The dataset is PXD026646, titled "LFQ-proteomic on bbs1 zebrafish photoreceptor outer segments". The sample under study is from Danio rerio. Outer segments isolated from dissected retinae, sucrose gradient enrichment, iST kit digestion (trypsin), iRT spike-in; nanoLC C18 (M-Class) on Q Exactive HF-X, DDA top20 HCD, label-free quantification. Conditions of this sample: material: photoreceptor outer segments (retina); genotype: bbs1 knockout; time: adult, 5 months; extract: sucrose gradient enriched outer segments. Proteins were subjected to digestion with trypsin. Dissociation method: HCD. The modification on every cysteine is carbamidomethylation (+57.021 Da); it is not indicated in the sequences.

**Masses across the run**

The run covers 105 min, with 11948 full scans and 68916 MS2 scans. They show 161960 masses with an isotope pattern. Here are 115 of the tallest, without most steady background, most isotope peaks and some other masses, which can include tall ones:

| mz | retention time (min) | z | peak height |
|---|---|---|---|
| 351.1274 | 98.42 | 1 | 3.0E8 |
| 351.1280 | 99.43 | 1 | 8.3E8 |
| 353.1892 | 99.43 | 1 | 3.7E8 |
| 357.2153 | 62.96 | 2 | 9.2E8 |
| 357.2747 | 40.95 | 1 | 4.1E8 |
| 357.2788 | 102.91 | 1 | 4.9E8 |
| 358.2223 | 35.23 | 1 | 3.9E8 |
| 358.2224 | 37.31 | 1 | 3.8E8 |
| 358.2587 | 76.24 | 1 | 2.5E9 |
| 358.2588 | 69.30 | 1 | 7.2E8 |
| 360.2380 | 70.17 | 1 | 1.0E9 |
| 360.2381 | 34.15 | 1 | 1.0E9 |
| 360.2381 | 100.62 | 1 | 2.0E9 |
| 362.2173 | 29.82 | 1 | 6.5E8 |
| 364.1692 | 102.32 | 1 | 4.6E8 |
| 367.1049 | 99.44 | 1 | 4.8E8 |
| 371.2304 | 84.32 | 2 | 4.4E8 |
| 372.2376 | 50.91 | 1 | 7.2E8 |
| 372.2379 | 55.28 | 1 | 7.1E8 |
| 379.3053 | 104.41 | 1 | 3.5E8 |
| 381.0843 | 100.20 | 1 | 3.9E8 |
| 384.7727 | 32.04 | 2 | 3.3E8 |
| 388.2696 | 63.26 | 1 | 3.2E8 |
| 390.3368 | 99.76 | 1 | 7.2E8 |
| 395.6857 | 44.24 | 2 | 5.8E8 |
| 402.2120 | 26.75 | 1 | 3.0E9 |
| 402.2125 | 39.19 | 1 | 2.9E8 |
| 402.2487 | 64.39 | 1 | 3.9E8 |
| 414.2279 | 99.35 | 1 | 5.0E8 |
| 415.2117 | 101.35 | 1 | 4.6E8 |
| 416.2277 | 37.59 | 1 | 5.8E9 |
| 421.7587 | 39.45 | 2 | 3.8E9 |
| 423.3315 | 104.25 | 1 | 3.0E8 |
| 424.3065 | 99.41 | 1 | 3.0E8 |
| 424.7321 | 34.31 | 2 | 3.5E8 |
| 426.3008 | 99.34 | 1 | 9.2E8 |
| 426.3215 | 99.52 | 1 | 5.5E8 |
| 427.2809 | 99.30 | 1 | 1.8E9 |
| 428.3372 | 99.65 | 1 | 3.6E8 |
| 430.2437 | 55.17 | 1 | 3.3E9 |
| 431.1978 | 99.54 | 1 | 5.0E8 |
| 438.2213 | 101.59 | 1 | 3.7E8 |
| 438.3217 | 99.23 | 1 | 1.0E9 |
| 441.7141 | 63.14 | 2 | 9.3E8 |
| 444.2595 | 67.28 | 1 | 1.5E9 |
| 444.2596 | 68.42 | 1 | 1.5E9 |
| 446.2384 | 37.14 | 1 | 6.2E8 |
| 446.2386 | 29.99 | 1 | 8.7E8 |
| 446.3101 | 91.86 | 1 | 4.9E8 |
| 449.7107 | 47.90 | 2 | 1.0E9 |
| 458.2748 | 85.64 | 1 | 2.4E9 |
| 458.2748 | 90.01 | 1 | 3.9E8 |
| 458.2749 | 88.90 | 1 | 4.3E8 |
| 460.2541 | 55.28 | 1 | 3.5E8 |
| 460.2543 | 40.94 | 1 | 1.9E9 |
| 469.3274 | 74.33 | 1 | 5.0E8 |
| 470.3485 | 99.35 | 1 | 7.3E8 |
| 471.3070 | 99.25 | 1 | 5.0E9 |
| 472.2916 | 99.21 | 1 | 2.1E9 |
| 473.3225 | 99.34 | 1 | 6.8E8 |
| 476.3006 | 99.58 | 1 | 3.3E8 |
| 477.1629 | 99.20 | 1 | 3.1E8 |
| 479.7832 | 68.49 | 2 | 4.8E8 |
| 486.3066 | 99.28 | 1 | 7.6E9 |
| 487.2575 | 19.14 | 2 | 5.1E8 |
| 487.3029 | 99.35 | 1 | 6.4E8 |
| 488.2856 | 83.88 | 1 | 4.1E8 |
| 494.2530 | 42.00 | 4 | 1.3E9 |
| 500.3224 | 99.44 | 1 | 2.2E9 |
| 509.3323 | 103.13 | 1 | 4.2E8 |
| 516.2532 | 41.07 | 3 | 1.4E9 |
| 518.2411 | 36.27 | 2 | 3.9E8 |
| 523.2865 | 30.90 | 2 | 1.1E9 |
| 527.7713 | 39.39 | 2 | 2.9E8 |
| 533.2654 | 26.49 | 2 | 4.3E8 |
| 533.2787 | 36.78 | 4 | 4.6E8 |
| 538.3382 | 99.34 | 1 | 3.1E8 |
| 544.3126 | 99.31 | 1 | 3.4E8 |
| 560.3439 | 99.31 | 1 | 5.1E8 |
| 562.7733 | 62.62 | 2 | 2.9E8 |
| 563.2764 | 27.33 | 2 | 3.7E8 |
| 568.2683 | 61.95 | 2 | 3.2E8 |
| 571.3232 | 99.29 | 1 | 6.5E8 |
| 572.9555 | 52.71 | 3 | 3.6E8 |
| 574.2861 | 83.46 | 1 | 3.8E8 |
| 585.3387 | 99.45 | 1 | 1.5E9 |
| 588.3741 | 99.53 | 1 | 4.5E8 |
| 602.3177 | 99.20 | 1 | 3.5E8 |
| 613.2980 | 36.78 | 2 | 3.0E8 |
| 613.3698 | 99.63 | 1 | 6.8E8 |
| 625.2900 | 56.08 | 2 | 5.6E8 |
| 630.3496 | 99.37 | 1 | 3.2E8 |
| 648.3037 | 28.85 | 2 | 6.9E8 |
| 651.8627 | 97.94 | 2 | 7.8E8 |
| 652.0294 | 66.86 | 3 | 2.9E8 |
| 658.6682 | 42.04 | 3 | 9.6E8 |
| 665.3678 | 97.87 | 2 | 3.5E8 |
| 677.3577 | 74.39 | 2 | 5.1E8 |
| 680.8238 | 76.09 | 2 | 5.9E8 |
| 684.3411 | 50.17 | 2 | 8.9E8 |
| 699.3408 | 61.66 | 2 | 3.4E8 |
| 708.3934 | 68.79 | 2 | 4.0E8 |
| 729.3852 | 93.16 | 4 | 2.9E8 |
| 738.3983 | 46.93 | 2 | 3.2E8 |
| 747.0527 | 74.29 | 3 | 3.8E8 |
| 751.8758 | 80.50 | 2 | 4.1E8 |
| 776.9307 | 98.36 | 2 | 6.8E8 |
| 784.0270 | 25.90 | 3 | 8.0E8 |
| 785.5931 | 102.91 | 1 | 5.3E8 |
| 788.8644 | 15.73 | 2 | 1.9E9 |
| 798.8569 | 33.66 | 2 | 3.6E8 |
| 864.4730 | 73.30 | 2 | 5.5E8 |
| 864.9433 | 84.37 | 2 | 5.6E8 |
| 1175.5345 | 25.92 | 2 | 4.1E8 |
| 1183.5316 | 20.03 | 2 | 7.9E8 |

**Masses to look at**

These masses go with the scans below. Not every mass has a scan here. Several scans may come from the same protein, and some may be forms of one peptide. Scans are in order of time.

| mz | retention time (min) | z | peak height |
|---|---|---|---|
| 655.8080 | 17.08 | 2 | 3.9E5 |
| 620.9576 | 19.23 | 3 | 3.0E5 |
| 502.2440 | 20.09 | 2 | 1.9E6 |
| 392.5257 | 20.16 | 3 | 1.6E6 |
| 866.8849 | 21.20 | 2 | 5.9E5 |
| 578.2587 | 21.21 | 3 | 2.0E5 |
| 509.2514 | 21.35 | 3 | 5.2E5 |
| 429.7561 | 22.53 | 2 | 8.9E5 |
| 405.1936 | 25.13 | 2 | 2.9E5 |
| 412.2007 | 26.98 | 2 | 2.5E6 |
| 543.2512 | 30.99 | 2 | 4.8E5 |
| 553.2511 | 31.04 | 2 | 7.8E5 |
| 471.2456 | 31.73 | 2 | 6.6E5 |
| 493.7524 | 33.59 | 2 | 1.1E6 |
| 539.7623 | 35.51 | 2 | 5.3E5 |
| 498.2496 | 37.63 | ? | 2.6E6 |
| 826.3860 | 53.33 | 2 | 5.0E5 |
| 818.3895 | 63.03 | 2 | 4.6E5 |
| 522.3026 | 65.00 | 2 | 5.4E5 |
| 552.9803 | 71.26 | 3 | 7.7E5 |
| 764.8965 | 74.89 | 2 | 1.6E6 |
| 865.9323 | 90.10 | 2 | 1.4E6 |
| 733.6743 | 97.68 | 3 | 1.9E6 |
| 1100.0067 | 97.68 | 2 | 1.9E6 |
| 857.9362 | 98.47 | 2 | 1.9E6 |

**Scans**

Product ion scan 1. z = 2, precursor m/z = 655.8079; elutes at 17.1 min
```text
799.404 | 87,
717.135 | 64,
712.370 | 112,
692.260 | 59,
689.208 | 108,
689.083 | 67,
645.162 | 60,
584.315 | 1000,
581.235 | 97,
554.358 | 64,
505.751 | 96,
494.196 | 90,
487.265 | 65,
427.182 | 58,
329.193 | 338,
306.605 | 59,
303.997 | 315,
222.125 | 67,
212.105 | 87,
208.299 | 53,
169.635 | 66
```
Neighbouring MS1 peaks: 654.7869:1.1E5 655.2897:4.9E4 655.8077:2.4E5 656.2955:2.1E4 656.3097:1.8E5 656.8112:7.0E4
Labelled peaks:
ion	m/z
y3 +PGR	329.193
y5 +GT	487.265
y6 +P	584.315
y7 +Q	712.370
y8 +S	799.404
y10 2+ +PN	505.751
b6-H2O	494.196
b7-H2O	581.235
int(PN)	212.105
Putative peptide: EGGGPNSQPGTPGR (prob. 0.90)
From: Sperm-associated antigen 1A (spag1a, F1RBN2)

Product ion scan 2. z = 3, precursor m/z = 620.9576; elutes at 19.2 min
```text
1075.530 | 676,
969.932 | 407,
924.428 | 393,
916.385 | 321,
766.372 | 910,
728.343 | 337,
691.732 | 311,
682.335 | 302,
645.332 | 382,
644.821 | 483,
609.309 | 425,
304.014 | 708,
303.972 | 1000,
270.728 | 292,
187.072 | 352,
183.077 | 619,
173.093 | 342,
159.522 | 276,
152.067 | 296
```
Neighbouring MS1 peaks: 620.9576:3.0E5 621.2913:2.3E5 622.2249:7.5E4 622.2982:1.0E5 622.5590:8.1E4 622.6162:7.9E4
Labelled peaks:
ion	m/z
y10	1075.530
y12 2+ +AA	609.309
y13 2+ +A	644.821
y16 2+ +GGE	766.372
b2-H2O	183.077
a2	173.093
Putative peptide: EAEGGEAAAATAENGEQKK (prob. 0.60)
From: Myristoylated alanine-rich C-kinase substrate (marcksb, F6NXD5), if the peptide is right

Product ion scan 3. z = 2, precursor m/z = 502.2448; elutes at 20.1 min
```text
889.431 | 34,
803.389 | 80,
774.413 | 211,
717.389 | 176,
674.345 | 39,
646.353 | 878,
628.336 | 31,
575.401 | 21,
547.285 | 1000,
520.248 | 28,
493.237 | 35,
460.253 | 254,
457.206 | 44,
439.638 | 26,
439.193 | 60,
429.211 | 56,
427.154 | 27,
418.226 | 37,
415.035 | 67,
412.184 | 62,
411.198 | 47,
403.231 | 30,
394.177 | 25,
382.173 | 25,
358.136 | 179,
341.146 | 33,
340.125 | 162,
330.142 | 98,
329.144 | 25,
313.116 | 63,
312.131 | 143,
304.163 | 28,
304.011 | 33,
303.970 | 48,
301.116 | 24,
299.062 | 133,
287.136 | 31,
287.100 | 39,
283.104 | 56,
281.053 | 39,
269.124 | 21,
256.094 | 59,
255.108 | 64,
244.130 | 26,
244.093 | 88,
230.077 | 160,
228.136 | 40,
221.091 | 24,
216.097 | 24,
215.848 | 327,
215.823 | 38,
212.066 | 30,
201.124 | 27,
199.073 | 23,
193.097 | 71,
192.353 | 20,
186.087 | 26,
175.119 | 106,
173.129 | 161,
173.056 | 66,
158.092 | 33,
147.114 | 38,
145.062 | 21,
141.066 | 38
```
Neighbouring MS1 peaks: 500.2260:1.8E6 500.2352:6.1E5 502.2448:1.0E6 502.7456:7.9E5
Labelled peaks:
ion	m/z
y1 +R	175.119
y2 +E	304.163
y3 +V	403.231
y4 +G	460.253
y5 +S	547.285
y6 +V	646.353
y7 +A	717.389
y8 +G	774.413
y9 +D	889.431
b3 +GGD	230.077
b4 +G	287.100
b5 +A	358.136
b6 +V	457.206
y1-NH3	158.092
y2-NH3	287.136
b3-H2O	212.066
b5-H2O	340.125
b6-H2O	439.193
a5	330.142
a6	429.211
precursor-H2O 2+	493.237
int(SG)	145.062
int(GD)	173.056
int(GAV)	228.136
int(DGA)	244.093
int(VSG)	244.130
int(GDGA)	301.116
Putative peptide: GGDGAVSGVER (prob. 0.99)
From: Gamma-aminobutyric acid receptor subunit beta-2 (gabrb2a, A0A8M1N6N1)

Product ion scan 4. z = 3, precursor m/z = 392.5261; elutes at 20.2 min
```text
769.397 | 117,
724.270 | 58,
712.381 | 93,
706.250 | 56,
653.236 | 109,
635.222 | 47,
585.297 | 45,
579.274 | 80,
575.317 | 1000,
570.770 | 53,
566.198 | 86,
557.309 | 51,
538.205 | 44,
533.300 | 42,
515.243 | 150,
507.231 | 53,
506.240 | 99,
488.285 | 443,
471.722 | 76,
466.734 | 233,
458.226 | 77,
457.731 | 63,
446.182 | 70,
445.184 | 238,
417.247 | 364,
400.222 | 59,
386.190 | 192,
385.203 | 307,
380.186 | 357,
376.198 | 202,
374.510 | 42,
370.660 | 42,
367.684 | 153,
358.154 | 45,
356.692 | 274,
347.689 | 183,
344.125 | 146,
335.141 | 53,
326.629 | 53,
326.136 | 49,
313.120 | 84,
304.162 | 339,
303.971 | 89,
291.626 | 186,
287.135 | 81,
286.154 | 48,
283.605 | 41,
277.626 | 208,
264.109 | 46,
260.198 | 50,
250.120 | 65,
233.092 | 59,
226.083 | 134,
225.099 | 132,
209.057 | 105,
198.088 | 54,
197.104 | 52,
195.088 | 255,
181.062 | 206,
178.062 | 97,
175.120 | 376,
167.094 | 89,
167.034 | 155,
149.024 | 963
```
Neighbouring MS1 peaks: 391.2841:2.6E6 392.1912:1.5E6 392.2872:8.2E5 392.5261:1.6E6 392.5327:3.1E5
Labelled peaks:
ion	m/z
y1 +R	175.120
y2 +E	304.162
y3 +L	417.247
y4 +A	488.285
y5 +S	575.317
y6 +H	712.381
y6 2+	356.692
y7 +G	769.397
y7 2+	385.203
y8 2+ +Y	466.734
y2-H2O	286.154
y2-NH3	287.135
y3-NH3	400.222
y5-H2O	557.309
y6-H2O 2+	347.689
y7-H2O 2+	376.198
y8-H2O 2+	457.731
y8-NH3 2+	458.226
y9-NH3 2+	515.243
b2-H2O	225.099
b2-NH3	226.083
b4-H2O	445.184
b5-H2O 2+	291.626
b6-H2O 2+	335.141
b7-H2O 2+	370.660
precursor-H2O 3+	386.190
int(GH-CO)	167.094
int(GH)	195.088
int(YGH)	358.154
Putative peptide: QNYGHSALER picked at isotope +1 (prob. 0.99)
From: Gamma-aminobutyric acid receptor subunit beta-2 (gabrb2a, A0A8M1N6N1)

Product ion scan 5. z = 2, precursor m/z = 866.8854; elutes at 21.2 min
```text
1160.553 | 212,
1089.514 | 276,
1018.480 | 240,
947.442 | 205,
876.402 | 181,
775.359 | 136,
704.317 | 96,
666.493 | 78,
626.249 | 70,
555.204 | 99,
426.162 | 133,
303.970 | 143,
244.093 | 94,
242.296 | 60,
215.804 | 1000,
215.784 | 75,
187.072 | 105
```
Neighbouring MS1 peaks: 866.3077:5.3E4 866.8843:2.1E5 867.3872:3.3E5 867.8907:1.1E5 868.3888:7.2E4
Labelled peaks:
ion	m/z
y6	704.317
y7 +A	775.359
y8 +T	876.402
y9 +A	947.442
y10 +A	1018.480
y11 +A	1089.514
y12 +A	1160.553
b5-H2O	426.162
b6-H2O	555.204
int(EG)	187.072
int(EN)	244.093
Putative peptide: EAEGGEAAAATAENGEQK (prob. 0.90)
From: Myristoylated alanine-rich C-kinase substrate (marcksb, F6NXD5)

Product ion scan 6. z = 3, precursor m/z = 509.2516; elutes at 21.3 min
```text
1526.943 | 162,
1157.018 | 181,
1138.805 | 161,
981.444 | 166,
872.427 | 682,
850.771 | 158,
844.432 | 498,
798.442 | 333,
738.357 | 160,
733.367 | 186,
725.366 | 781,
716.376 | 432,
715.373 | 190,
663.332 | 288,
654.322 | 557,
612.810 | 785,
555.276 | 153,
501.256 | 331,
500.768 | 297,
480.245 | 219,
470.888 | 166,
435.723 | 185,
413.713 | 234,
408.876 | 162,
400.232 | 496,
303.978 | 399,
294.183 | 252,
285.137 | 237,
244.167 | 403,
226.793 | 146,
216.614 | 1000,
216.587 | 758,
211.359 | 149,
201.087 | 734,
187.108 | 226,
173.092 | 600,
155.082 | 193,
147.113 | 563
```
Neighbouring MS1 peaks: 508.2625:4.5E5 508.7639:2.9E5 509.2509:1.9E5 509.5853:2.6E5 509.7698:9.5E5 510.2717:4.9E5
Labelled peaks:
ion	m/z
y1 +K	147.113
y2 +P	244.167
y3 2+ +E	187.108
y7	798.442
y11 2+	612.810
y11 3+	408.876
y12 2+ +T	663.332
b2 +AE	201.087
y5-H2O	555.276
y12-H2O 2+	654.322
a2	173.092
Putative peptide: AETPAEEPKAEEPK (prob. 0.90)
From: Myristoylated alanine-rich C-kinase substrate (marcksb, F6NXD5)

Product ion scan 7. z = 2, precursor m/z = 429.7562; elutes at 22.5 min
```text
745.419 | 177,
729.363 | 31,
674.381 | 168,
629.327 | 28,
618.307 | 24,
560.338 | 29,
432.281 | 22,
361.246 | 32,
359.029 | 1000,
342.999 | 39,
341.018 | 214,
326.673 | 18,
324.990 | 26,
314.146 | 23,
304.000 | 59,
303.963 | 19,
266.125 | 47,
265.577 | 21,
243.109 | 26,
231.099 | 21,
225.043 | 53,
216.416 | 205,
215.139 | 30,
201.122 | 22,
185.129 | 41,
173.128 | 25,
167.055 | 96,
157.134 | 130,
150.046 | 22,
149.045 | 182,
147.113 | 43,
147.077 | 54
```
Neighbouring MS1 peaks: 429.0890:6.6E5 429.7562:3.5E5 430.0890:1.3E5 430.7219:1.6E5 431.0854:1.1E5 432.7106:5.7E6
Labelled peaks:
ion	m/z
y1 +K	147.113
y3 +TL	361.246
y4 +A	432.281
y5 +Q	560.338
y6 +N	674.381
y7 +A	745.419
b2 +LA	185.129
a2	157.134
int(ANQ)	314.146
Putative peptide: LANQATLK (prob. 0.99)
From: ADP-ribosylation factor GTPase-activating protein 1 isoform X1 (arfgap1, A0AC58GP77)

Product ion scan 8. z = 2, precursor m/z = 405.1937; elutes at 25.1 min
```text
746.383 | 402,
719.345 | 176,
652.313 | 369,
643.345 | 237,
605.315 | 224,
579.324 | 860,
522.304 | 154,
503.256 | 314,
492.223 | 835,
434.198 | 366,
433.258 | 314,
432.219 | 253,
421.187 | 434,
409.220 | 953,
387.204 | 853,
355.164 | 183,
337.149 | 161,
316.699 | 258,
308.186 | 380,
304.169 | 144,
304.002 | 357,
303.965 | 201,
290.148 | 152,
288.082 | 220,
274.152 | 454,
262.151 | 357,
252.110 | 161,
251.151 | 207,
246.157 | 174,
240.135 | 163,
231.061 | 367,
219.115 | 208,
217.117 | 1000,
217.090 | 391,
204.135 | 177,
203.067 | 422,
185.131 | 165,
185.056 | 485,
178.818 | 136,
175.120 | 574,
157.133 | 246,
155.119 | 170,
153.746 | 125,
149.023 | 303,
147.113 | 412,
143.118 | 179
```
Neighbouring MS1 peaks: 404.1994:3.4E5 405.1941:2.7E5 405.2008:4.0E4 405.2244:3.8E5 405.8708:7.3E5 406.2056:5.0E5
Labelled peaks:
ion	m/z
y1 +R	175.120
y2 +A	246.157
y3 +Y	409.220
y4 +L	522.304
y5 +G	579.324
b2 +DD	231.061
b3 +G	288.082
a2	203.067
Putative peptide: DDGLYAR (prob. 0.98)
From: a variant or close relative of Gamma-aminobutyric acid receptor subunit beta-2 (gabrb2a, A0A8M1N6N1)

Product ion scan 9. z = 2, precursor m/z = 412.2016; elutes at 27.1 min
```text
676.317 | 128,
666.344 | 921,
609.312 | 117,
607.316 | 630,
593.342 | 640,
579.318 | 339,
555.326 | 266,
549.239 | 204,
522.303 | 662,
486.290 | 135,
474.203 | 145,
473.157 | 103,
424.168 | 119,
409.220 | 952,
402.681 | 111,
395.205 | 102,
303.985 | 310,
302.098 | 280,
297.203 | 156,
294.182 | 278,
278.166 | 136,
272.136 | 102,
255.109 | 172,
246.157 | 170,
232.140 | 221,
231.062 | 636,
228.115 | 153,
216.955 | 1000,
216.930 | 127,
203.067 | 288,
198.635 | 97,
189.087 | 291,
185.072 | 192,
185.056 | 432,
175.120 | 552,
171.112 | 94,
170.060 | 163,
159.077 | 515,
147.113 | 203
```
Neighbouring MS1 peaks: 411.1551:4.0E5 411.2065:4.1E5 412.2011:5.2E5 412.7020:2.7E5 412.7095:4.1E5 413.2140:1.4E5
Labelled peaks:
ion	m/z
y1 +R	175.120
y2 +A	246.157
y3 +Y	409.220
y4 +L	522.303
y5 +A	593.342
b2 +DD	231.062
b3 +A	302.098
a2	203.067
Putative peptide: DDALYAR (prob. 0.99)
From: Gamma-aminobutyric acid receptor subunit beta-2 (gabrb2a, A0A8M1N6N1)

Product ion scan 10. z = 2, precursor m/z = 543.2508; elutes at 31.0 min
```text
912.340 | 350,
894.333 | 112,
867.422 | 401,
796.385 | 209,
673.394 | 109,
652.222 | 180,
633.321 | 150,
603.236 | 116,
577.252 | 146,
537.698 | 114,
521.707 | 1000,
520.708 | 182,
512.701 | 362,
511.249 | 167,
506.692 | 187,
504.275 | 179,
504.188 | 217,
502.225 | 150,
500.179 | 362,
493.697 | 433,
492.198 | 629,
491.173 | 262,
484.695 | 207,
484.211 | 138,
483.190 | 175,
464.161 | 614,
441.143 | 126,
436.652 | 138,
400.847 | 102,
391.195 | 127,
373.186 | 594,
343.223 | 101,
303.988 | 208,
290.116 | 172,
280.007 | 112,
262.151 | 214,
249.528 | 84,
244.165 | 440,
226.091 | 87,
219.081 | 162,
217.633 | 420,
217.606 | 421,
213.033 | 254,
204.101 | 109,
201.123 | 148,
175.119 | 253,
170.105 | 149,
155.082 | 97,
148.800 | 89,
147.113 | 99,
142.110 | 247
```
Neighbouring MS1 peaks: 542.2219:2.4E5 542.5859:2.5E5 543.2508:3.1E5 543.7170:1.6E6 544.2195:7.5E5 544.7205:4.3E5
Labelled peaks:
ion	m/z
y1 +R	175.119
y4 +SLE	504.275
y5 +E	633.321
y6 +Y	796.385
y7 +A	867.422
b2 +AM(+15.99)	219.081
b3 +A	290.116
b2-CH4SO	155.082
precursor-CH4SO 2+	511.249
Putative peptide: AM(+15.99)AYESLER (prob. 0.90)
From: Sperm-associated antigen 1A (spag1a, F1RBN2)

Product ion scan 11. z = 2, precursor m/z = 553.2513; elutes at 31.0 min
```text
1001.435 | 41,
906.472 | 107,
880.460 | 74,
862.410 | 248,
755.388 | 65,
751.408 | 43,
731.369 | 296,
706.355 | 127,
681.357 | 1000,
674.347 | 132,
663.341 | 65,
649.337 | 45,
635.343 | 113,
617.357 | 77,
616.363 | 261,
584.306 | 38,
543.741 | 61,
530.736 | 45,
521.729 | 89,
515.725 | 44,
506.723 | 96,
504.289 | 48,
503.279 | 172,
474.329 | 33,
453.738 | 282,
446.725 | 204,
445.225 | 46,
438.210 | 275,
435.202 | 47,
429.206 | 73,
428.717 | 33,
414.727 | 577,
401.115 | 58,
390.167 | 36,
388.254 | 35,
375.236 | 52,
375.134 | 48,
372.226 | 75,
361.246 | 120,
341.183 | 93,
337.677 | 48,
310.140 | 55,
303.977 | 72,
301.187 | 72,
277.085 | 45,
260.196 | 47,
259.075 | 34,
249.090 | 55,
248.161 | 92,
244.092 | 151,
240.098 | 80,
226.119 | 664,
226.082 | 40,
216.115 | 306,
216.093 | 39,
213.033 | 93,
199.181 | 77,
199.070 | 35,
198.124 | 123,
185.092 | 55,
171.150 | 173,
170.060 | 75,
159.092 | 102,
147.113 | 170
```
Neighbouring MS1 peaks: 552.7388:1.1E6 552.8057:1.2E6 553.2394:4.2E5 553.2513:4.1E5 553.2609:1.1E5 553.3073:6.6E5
Labelled peaks:
ion	m/z
y3 +LSR	375.236
y6 +PSD	674.347
y6 2+	337.677
y7 +G	731.369
y8 +M	862.410
b2 +NE	244.092
b3 +M	375.134
b2-H2O	226.082
Putative peptide: NEMGPSDLSR (prob. 0.90)
From: Gamma-aminobutyric acid receptor subunit beta-2 (gabrb2a, A0A8M1N6N1)
Likely co-fragmented peptide: VVPQPPDAPGK/2 at m/z 552.81, with y1 147.113, y3 301.187, y4 372.226, y6 584.306, y7 681.357, y9 906.472

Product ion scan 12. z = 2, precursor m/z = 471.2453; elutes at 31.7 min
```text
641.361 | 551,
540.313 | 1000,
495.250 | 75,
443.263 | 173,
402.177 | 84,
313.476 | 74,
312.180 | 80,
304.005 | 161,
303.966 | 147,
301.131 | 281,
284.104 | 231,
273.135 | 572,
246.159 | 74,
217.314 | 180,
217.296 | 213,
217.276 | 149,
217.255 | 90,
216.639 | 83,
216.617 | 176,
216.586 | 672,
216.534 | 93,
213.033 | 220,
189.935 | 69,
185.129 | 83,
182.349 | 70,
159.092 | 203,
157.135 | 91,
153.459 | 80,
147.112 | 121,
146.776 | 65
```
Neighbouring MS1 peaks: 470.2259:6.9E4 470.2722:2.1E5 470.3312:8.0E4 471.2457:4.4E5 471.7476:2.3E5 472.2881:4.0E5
Labelled peaks:
ion	m/z
y1 +K	147.112
y4 +PQA	443.263
y5 +P	540.313
y6 +T	641.361
b2 +NW	301.131
b3 +T	402.177
y6-H2O 2+	312.180
b2-NH3	284.104
a2	273.135
immonium W	159.092
Putative peptide: NWTPPQAK (prob. 0.99)
From: ADP-ribosylation factor GTPase-activating protein 1 isoform X1 (arfgap1, A0AC58GP77)

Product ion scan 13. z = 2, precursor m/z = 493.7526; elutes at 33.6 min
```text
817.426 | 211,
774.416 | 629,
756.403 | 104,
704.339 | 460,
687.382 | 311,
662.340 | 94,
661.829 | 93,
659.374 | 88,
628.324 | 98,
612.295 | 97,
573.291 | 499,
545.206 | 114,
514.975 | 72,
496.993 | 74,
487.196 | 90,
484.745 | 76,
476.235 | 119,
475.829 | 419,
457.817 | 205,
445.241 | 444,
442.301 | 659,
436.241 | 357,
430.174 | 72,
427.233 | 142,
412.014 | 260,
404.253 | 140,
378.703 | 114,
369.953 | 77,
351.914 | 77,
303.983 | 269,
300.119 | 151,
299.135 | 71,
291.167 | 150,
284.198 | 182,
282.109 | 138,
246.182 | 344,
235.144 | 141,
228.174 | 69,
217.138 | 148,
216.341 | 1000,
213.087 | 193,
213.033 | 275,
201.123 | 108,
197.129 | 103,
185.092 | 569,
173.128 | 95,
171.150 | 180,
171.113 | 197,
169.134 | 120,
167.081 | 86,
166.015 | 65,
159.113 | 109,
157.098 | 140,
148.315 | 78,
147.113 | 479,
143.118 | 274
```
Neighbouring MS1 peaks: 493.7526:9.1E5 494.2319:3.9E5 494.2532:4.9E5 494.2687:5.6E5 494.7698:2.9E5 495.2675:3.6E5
Labelled peaks:
ion	m/z
y1 +K	147.113
y2 +V	246.182
y4 +PV	442.301
y6 +NM	687.382
y7 +S	774.416
y8 2+ +P	436.241
b2 +DP	213.087
b3 +S	300.119
b5 +NM	545.206
y7-H2O	756.403
y7-H2O 2+	378.703
y8-H2O 2+	427.233
b3-H2O	282.109
a2	185.092
precursor-H2O 2+	484.745
int(PSN)	299.135
int(PSNM)	430.174
Putative peptide: DPSNMPVVK (prob. 0.99)
From: Gamma-aminobutyric acid receptor subunit beta-2 (gabrb2a, A0A8M1N6N1)

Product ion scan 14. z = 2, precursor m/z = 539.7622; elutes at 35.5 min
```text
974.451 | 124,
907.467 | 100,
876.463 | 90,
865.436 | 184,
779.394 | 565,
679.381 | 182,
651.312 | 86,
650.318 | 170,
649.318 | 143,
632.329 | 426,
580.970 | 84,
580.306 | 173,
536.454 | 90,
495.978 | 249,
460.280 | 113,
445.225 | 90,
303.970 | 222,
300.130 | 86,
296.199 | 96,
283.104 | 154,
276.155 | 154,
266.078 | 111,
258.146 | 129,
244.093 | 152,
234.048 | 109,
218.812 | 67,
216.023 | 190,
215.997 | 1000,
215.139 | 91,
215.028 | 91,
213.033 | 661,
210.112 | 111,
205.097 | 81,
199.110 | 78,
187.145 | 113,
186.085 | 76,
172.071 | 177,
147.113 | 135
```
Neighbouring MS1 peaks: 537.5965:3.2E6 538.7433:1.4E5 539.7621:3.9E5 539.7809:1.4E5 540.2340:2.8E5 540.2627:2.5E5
Labelled peaks:
ion	m/z
y1 +K	147.113
y2 +E	276.155
y4 +AL	460.280
y6 +GD	632.329
y7 +F	779.394
y8 +Q	907.467
b2 +NG	172.071
b3 +Q	300.130
y2-H2O	258.146
y8-H2O 2+	445.225
b3-NH3	283.104
int(GDA)	244.093
Putative peptide: NGQFGDALEK (prob. 0.99)
From: Sperm-associated antigen 1A (spag1a, F1RBN2)

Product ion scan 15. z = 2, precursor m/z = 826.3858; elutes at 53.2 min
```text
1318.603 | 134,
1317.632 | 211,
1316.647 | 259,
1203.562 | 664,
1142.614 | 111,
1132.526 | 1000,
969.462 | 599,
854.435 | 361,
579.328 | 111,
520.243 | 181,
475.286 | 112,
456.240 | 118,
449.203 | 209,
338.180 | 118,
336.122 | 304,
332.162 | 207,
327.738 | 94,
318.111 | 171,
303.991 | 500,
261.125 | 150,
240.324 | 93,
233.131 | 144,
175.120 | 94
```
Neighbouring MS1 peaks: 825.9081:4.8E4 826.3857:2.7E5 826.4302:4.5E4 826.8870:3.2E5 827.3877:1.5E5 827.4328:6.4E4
Labelled peaks:
ion	m/z
y1 +R	175.120
y2 +Y	338.180
y4 +LQ	579.328
y7 +SST	854.435
y8 +D	969.462
y9 +Y	1132.526
y10 +A	1203.562
y11 +L	1316.647
b3 +STM(+15.99)	336.122
b4 +L	449.203
b5 +A	520.243
b3-H2O	318.111
int(M(+15.99)L-CO)	233.131
int(M(+15.99)L)	261.125
int(M(+15.99)LA)	332.162
Putative peptide: STM(+15.99)LAYDSSTLQYR (prob. 0.99)
From: Gamma-aminobutyric acid receptor subunit beta-2 (gabrb2a, A0A8M1N6N1)

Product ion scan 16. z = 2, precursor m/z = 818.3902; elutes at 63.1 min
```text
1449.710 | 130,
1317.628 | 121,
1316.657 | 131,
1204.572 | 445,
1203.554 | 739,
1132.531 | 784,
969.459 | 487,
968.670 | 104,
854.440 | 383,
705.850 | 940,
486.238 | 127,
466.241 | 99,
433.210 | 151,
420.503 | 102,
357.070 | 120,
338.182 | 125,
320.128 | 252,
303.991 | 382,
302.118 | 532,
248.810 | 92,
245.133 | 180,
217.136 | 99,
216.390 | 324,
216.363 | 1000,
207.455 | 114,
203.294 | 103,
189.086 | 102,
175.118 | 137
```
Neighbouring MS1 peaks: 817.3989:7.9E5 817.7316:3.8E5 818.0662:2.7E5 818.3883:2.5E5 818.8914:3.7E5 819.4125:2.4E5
Compared with scan 15, the neutral mass is about 15.99 Da lighter. The peaks in common include that scan's y1, y2, y7, y8, y9, y10 and y11. Moved by the same mass: that scan's b3 to 320.128, b4 to 433.210.
Labelled peaks:
ion	m/z
y1 +R	175.118
y2 +Y	338.182
y3 +Q	466.241
y7	854.440
y8 +D	969.459
y9 +Y	1132.531
y10 +A	1203.554
y11 +L	1316.657
b2 +ST	189.086
b3 +M	320.128
b4 +L	433.210
b3-H2O	302.118
b5-H2O	486.238
int(ML-CO)	217.136
int(ML)	245.133
Putative peptide: STMLAYDSSTLQYR (prob. 0.99)
From: Gamma-aminobutyric acid receptor subunit beta-2 (gabrb2a, A0A8M1N6N1)

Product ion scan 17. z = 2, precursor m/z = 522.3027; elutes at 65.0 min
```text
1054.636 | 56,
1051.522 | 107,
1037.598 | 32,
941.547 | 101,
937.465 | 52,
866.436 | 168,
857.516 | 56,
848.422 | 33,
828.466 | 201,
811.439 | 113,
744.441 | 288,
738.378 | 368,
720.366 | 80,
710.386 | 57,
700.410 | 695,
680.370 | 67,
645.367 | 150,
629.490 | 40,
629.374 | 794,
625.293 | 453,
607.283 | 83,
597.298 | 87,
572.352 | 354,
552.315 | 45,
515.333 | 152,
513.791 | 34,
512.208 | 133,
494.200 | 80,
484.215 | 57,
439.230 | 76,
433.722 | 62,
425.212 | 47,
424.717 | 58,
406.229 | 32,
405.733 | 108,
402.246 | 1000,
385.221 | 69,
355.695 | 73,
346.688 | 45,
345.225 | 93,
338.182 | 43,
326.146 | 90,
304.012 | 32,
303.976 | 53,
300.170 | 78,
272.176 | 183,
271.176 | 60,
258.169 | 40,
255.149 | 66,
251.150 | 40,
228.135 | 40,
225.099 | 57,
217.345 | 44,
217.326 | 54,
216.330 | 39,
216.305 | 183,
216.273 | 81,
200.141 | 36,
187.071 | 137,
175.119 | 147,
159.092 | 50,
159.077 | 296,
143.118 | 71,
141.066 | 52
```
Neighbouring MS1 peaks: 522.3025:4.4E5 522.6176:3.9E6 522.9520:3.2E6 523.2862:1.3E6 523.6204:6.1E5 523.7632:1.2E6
Labelled peaks:
ion	m/z
y1 +R	175.119
y3 +VQ	402.246
y6 +GSV	645.367
y7 +V	744.441
y8 +L	857.516
b2 +WL	300.170
y3-NH3	385.221
a2	272.176
precursor-NH3 2+	513.791
immonium W	159.092
Putative peptide: WLVGSVVQR (prob. 0.98)
From: Gamma-aminobutyric acid receptor subunit beta-2 (gabrb2a, A0A8M1N6N1)
Likely co-fragmented peptide: DATSHLIQAGGLGGLR/3 at m/z 522.62, with b2 187.071, y3 345.225, b5 512.208, y5 515.333, y6 572.352, b6 625.293, y7 629.374, y8 700.410, b7 738.378, y9 828.466, b8 866.436, y10 941.547, b11 1051.522, y11 1054.636

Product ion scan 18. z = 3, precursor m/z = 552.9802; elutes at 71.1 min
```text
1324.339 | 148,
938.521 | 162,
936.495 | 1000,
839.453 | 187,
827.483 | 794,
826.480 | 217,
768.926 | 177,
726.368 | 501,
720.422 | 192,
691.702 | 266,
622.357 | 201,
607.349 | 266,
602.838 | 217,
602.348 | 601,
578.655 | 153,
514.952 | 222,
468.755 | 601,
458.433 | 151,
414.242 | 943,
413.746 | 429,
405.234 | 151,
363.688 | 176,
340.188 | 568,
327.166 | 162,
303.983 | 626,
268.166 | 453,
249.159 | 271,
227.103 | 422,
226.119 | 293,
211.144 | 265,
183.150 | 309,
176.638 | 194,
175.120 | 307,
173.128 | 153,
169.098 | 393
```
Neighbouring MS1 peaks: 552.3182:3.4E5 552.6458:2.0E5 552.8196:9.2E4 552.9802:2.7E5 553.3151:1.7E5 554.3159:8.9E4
Labelled peaks:
ion	m/z
y1 +R	175.120
y6	726.368
y6 2+	363.688
y7 +L	839.453
y8 +P	936.495
y8 2+	468.755
y14 3+	514.952
b2 +LP	211.144
b3 +E	340.188
b7	720.422
a2	183.150
int(PAV)	268.166
int(PEIPAV)	607.349
Putative peptide: LPEIPAVPLSAQQHR picked at isotope +1 (prob. 0.90)
From: Sperm-associated antigen 1A (spag1a, F1RBN2)

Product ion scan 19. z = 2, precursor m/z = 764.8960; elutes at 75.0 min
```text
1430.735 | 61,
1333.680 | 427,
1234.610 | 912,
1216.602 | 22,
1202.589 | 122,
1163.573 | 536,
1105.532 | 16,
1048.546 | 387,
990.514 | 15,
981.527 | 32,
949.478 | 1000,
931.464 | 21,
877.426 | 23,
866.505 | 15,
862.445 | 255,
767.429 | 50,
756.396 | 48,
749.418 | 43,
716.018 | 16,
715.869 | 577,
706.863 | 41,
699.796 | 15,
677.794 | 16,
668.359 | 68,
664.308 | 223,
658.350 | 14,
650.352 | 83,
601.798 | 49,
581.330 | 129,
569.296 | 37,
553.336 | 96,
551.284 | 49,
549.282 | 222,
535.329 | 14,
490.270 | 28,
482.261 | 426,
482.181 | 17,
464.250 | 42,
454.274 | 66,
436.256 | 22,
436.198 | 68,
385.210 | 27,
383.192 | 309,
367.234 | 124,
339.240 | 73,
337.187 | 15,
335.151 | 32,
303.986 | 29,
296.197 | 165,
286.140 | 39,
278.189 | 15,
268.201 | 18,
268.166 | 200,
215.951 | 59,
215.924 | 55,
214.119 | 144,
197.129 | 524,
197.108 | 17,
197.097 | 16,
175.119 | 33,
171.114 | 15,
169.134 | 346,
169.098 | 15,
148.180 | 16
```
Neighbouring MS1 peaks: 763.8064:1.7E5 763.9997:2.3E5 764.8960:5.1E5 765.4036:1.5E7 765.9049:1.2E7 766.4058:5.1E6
Labelled peaks:
ion	m/z
y8	877.426
y9 +L	990.514
y10 +D	1105.532
y11 +P	1202.589
y11 2+	601.798
b2 +VN	214.119
Putative peptide: VNIPDLSDVNSIDK (prob. 0.65)
From: Gamma-aminobutyric acid receptor subunit beta-2 (gabrb2a, A0A8M1N6N1), if the peptide is right
Likely co-fragmented peptide: VPVADVSVVDLTCR/2 at m/z 765.40, with y1 175.119, b2 197.129, b3 296.197, y2 335.151, b4 367.234, y3 436.198, b5 482.261, y4 549.282, b6 581.330, y5 664.308, b7 668.359, b8 767.429, y7 862.445, y8 949.478, b10 981.527, y9 1048.546, y10 1163.573, y11 1234.610, y12 1333.680, y13 1430.735

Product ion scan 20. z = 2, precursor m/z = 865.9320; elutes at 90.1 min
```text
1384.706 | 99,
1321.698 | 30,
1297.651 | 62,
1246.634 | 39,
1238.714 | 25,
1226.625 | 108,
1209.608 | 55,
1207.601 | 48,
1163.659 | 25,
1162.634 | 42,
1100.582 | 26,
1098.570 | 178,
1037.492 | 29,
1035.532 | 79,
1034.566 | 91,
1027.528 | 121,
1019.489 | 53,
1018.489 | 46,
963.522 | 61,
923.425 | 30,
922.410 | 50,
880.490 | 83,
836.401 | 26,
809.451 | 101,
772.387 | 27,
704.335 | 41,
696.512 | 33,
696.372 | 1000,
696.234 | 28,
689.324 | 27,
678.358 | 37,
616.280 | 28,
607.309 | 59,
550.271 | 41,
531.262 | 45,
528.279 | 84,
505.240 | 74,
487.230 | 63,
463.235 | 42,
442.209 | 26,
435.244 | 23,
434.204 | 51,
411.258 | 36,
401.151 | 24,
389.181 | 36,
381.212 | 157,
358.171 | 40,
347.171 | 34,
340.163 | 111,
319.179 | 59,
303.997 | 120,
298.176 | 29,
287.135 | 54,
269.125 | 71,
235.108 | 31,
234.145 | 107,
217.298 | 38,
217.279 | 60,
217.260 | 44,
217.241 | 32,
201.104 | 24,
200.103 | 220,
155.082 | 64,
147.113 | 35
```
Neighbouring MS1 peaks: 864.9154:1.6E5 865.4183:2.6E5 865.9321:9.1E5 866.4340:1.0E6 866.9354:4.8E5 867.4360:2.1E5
Labelled peaks:
ion	m/z
y1 +K	147.113
y2 +S	234.145
y3 +F	381.212
y4 +F	528.279
y6 +PA	696.372
y7 +I	809.451
y8 +A	880.490
y9 +M(+15.99)	1027.528
y10 +A	1098.570
y11 +Q	1226.625
y12 +A	1297.651
y13 +S	1384.706
b3 +GAA	200.103
b4 +F	347.171
b5 +S	434.204
b6 +A	505.240
b8 +QA	704.335
b10 +M(+15.99)A	922.410
y6-H2O	678.358
y10-CH4SO	1034.566
y11-NH3	1209.608
b6-H2O	487.230
b7-NH3	616.280
a4	319.179
int(FS)	235.108
int(SAQ-H2O)	269.125
int(SAQ)	287.135
int(SAQA)	358.171
int(PAFF)	463.235
Putative peptide: GAAFSAQAM(+15.99)AIPAFFSK (prob. 0.99)
From: Green-sensitive opsin-2 (opn1mw2, Q8AYM8)

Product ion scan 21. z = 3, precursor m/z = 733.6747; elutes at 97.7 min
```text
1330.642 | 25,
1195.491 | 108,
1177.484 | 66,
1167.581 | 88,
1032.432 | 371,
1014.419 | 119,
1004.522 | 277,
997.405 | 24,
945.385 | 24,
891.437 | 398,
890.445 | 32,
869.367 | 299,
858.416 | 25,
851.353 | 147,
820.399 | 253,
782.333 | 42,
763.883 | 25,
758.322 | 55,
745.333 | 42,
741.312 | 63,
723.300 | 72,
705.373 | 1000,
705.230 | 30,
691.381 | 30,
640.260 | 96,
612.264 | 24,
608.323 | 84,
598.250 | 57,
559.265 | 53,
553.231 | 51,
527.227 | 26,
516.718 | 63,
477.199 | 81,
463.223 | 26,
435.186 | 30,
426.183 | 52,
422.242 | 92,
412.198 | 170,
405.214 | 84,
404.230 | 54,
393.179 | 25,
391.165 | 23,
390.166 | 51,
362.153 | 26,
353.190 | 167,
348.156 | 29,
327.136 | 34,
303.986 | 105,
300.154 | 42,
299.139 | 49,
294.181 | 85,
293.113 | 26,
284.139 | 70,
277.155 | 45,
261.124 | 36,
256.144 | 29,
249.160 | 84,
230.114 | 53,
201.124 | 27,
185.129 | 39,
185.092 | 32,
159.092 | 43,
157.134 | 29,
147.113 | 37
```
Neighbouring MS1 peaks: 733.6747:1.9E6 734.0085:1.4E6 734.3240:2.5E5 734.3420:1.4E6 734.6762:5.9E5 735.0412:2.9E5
Labelled peaks:
ion	m/z
y1 +K	147.113
y2 +F	294.181
y3 +Q	422.242
y4 +W	608.323
y5 +P	705.373
y5 2+	353.190
y6 +D	820.399
y7 +A	891.437
y8 +L	1004.522
y9 +Y	1167.581
y10 +Y	1330.642
b2 +SP	185.092
b3 +Y	348.156
b4 +E	477.199
b5 +Y	640.260
b6 +T	741.312
b7 +Q	869.367
b8 +Y	1032.432
b9 +Y	1195.491
y2-NH3	277.155
y3-H2O	404.230
y3-NH3	405.214
b6-H2O	723.300
b7-H2O	851.353
b8-H2O	1014.419
b9-H2O	1177.484
a5	612.264
int(LA-CO)	157.134
int(LA)	185.129
int(TQ)	230.114
int(PW-CO)	256.144
int(PY)	261.124
int(PW)	284.139
int(YE)	293.113
int(YY-CO)	299.139
int(LAD)	300.154
int(YY)	327.136
int(PYE)	390.166
int(YTQ)	393.179
int(PWQ)	412.198
int(YLAD)	463.223
int(DPWQ)	527.227
int(PYEY)	553.231
int(PWQF)	559.265
int(PYEYTQ)	782.333
immonium W	159.092
Putative peptide: SPYEYTQYYLADPWQFK (prob. 0.98)
From: Green-sensitive opsin-2 (opn1mw2, Q8AYM8)

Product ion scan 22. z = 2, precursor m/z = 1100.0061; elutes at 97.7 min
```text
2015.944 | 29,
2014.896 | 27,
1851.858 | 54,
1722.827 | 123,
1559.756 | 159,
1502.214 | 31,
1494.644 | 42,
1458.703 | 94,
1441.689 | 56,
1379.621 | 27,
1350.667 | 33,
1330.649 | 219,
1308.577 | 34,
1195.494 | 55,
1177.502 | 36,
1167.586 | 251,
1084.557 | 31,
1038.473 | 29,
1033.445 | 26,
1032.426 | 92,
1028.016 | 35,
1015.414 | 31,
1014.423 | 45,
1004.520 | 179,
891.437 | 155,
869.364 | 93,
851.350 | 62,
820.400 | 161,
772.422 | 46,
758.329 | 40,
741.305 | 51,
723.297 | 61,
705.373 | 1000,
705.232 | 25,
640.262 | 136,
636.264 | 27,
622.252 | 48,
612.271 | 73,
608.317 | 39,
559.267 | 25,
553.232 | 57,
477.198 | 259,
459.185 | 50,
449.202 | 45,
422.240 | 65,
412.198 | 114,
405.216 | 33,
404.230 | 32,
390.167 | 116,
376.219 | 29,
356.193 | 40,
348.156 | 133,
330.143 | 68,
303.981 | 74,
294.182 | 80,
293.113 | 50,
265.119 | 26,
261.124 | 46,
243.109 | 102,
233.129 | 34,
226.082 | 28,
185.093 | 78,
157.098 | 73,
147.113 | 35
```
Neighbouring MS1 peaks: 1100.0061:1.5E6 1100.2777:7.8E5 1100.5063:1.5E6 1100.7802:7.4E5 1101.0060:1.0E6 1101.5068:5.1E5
Same neutral mass as scan 21, at another charge and at about the same time. Shared peaks include that scan's y3, y4, y5, y6, y7, y8, y9 and y10.
Labelled peaks:
ion	m/z
y1 +K	147.113
y2 +F	294.182
y3 +Q	422.240
y4 +W	608.317
y5 +P	705.373
y6 +D	820.400
y7 +A	891.437
y8 +L	1004.520
y9 +Y	1167.586
y10 +Y	1330.649
y11 +Q	1458.703
y12 +T	1559.756
y13 +Y	1722.827
y14 +E	1851.858
b2 +SP	185.093
b3 +Y	348.156
b4 +E	477.198
b5 +Y	640.262
b6 +T	741.305
b7 +Q	869.364
b8 +Y	1032.426
b9 +Y	1195.494
b10 +L	1308.577
b11 +A	1379.621
b12 +D	1494.644
y3-H2O	404.230
y3-NH3	405.216
y11-NH3	1441.689
b3-H2O	330.143
b4-H2O	459.185
b5-H2O	622.252
b6-H2O	723.297
b7-H2O	851.350
b8-H2O	1014.423
b8-NH3	1015.414
a2	157.098
a4	449.202
a5	612.271
int(PY-CO)	233.129
int(PY)	261.124
int(YT)	265.119
int(YE)	293.113
int(PYE)	390.167
int(PWQ)	412.198
int(PYEY)	553.232
int(PWQF)	559.267
Putative peptide: SPYEYTQYYLADPWQFK (prob. 0.99)
From: Green-sensitive opsin-2 (opn1mw2, Q8AYM8)

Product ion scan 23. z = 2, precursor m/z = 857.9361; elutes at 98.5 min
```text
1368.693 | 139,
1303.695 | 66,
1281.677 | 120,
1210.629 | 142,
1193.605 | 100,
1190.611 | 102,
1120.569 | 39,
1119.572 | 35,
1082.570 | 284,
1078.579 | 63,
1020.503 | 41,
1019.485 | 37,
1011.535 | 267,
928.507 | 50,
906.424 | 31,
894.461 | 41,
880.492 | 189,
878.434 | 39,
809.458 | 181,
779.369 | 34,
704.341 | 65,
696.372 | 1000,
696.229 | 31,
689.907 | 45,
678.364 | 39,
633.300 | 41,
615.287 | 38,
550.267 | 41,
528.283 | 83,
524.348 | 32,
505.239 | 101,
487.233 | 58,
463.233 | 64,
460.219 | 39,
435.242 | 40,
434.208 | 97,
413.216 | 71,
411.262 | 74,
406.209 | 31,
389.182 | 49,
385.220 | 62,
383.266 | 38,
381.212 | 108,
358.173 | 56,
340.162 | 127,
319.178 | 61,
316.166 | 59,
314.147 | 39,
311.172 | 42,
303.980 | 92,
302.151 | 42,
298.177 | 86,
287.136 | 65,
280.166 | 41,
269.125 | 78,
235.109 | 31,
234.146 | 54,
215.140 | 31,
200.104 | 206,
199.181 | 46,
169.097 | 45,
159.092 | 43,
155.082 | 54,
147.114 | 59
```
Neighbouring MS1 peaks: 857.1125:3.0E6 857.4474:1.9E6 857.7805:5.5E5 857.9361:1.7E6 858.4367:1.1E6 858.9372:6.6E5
Compared with scan 20, this peptide measures about 15.99 Da lighter. Recurring here: scan 20's b8, y1, y2, y3, y4, y6, y7 and y8. Shifted by that mass: that scan's b10 to 906.424, y9 to 1011.535, y10 to 1082.570, y11 to 1210.629, y12 to 1281.677.
Labelled peaks:
ion	m/z
y1 +K	147.114
y2 +S	234.146
y3 +F	381.212
y4 +F	528.283
y6 +PA	696.372
y7 +I	809.458
y8 +A	880.492
y9 +M	1011.535
y10 +A	1082.570
y11 +Q	1210.629
y12 +A	1281.677
y13 +S	1368.693
b3 +GAA	200.104
b5 +FS	434.208
b6 +A	505.239
b7 +Q	633.300
b8 +A	704.341
b10 +MA	906.424
b11 +I	1019.485
y6-H2O	678.364
y11-NH3	1193.605
b6-H2O	487.233
b7-H2O	615.287
a5	406.209
int(PA)	169.097
int(FS)	235.109
int(SAQ-H2O)	269.125
int(SAQ)	287.136
int(PAF)	316.166
int(SAQA)	358.173
int(PAFF)	463.233
int(PAFFS)	550.267
Putative peptide: GAAFSAQAMAIPAFFSK (prob. 0.99)
From: Green-sensitive opsin-2 (opn1mw2, Q8AYM8)

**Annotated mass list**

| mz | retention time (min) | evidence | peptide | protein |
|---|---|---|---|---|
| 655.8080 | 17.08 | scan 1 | EGGGPNSQPGTPGR | spag1a |
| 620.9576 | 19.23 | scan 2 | EAEGGEAAAATAENGEQKK (uncertain) | marcksb, if the peptide is right |
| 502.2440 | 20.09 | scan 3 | GGDGAVSGVER | gabrb2a |
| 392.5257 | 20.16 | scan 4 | QNYGHSALER picked at isotope +1 | gabrb2a |
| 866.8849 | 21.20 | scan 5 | EAEGGEAAAATAENGEQK | marcksb |
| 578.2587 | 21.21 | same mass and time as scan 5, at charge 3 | EAEGGEAAAATAENGEQK | marcksb |
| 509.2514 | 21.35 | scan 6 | AETPAEEPKAEEPK | marcksb |
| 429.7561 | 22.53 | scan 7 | LANQATLK | arfgap1 |
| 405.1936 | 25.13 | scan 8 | DDGLYAR | a variant or close relative of gabrb2a |
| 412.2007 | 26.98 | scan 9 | DDALYAR | gabrb2a |
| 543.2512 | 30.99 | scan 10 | AM(+15.99)AYESLER | spag1a |
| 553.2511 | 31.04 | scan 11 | NEMGPSDLSR | gabrb2a |
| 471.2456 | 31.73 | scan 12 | NWTPPQAK | arfgap1 |
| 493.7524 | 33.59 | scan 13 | DPSNMPVVK | gabrb2a |
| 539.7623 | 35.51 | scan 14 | NGQFGDALEK | spag1a |
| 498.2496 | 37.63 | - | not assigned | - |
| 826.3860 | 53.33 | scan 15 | STM(+15.99)LAYDSSTLQYR | gabrb2a |
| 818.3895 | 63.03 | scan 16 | STMLAYDSSTLQYR | gabrb2a |
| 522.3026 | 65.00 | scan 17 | WLVGSVVQR | gabrb2a |
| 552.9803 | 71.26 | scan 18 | LPEIPAVPLSAQQHR picked at isotope +1 | spag1a |
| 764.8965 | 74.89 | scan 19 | VNIPDLSDVNSIDK (uncertain) | gabrb2a, if the peptide is right |
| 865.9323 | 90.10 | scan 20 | GAAFSAQAM(+15.99)AIPAFFSK | opn1mw2 |
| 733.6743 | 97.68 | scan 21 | SPYEYTQYYLADPWQFK | opn1mw2 |
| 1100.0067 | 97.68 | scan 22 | SPYEYTQYYLADPWQFK | opn1mw2 |
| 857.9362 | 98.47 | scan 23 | GAAFSAQAMAIPAFFSK | opn1mw2 |

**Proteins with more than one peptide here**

- Scans 1, 10, 14 and 18: 4 peptides of Sperm-associated antigen 1A (spag1a, F1RBN2). These scans cover residues 54-67, 138-147, 208-216 and 260-274 of its 427 residues.
- Scans 3, 4, 8, 9, 11, 13, 15, 16 and 17: 8 peptides of Gamma-aminobutyric acid receptor subunit beta-2 (gabrb2a, A0A8M1N6N1) or of its close relatives. Scan 19 may belong here too.
- Scans 5 and 6: 2 peptides of Myristoylated alanine-rich C-kinase substrate (marcksb, F6NXD5). These scans cover residues 135-152 and 171-184 of its 227 residues. Scan 2 may belong here too.
- Scans 7 and 12: 2 peptides of ADP-ribosylation factor GTPase-activating protein 1 isoform X1 (arfgap1, A0AC58GP77). These scans cover residues 133-140 and 237-244 of its 402 residues.
- Scans 20, 21, 22 and 23: 2 peptides of Green-sensitive opsin-2 (opn1mw2, Q8AYM8). These scans cover residues 22-38 and 280-296 of its 349 residues.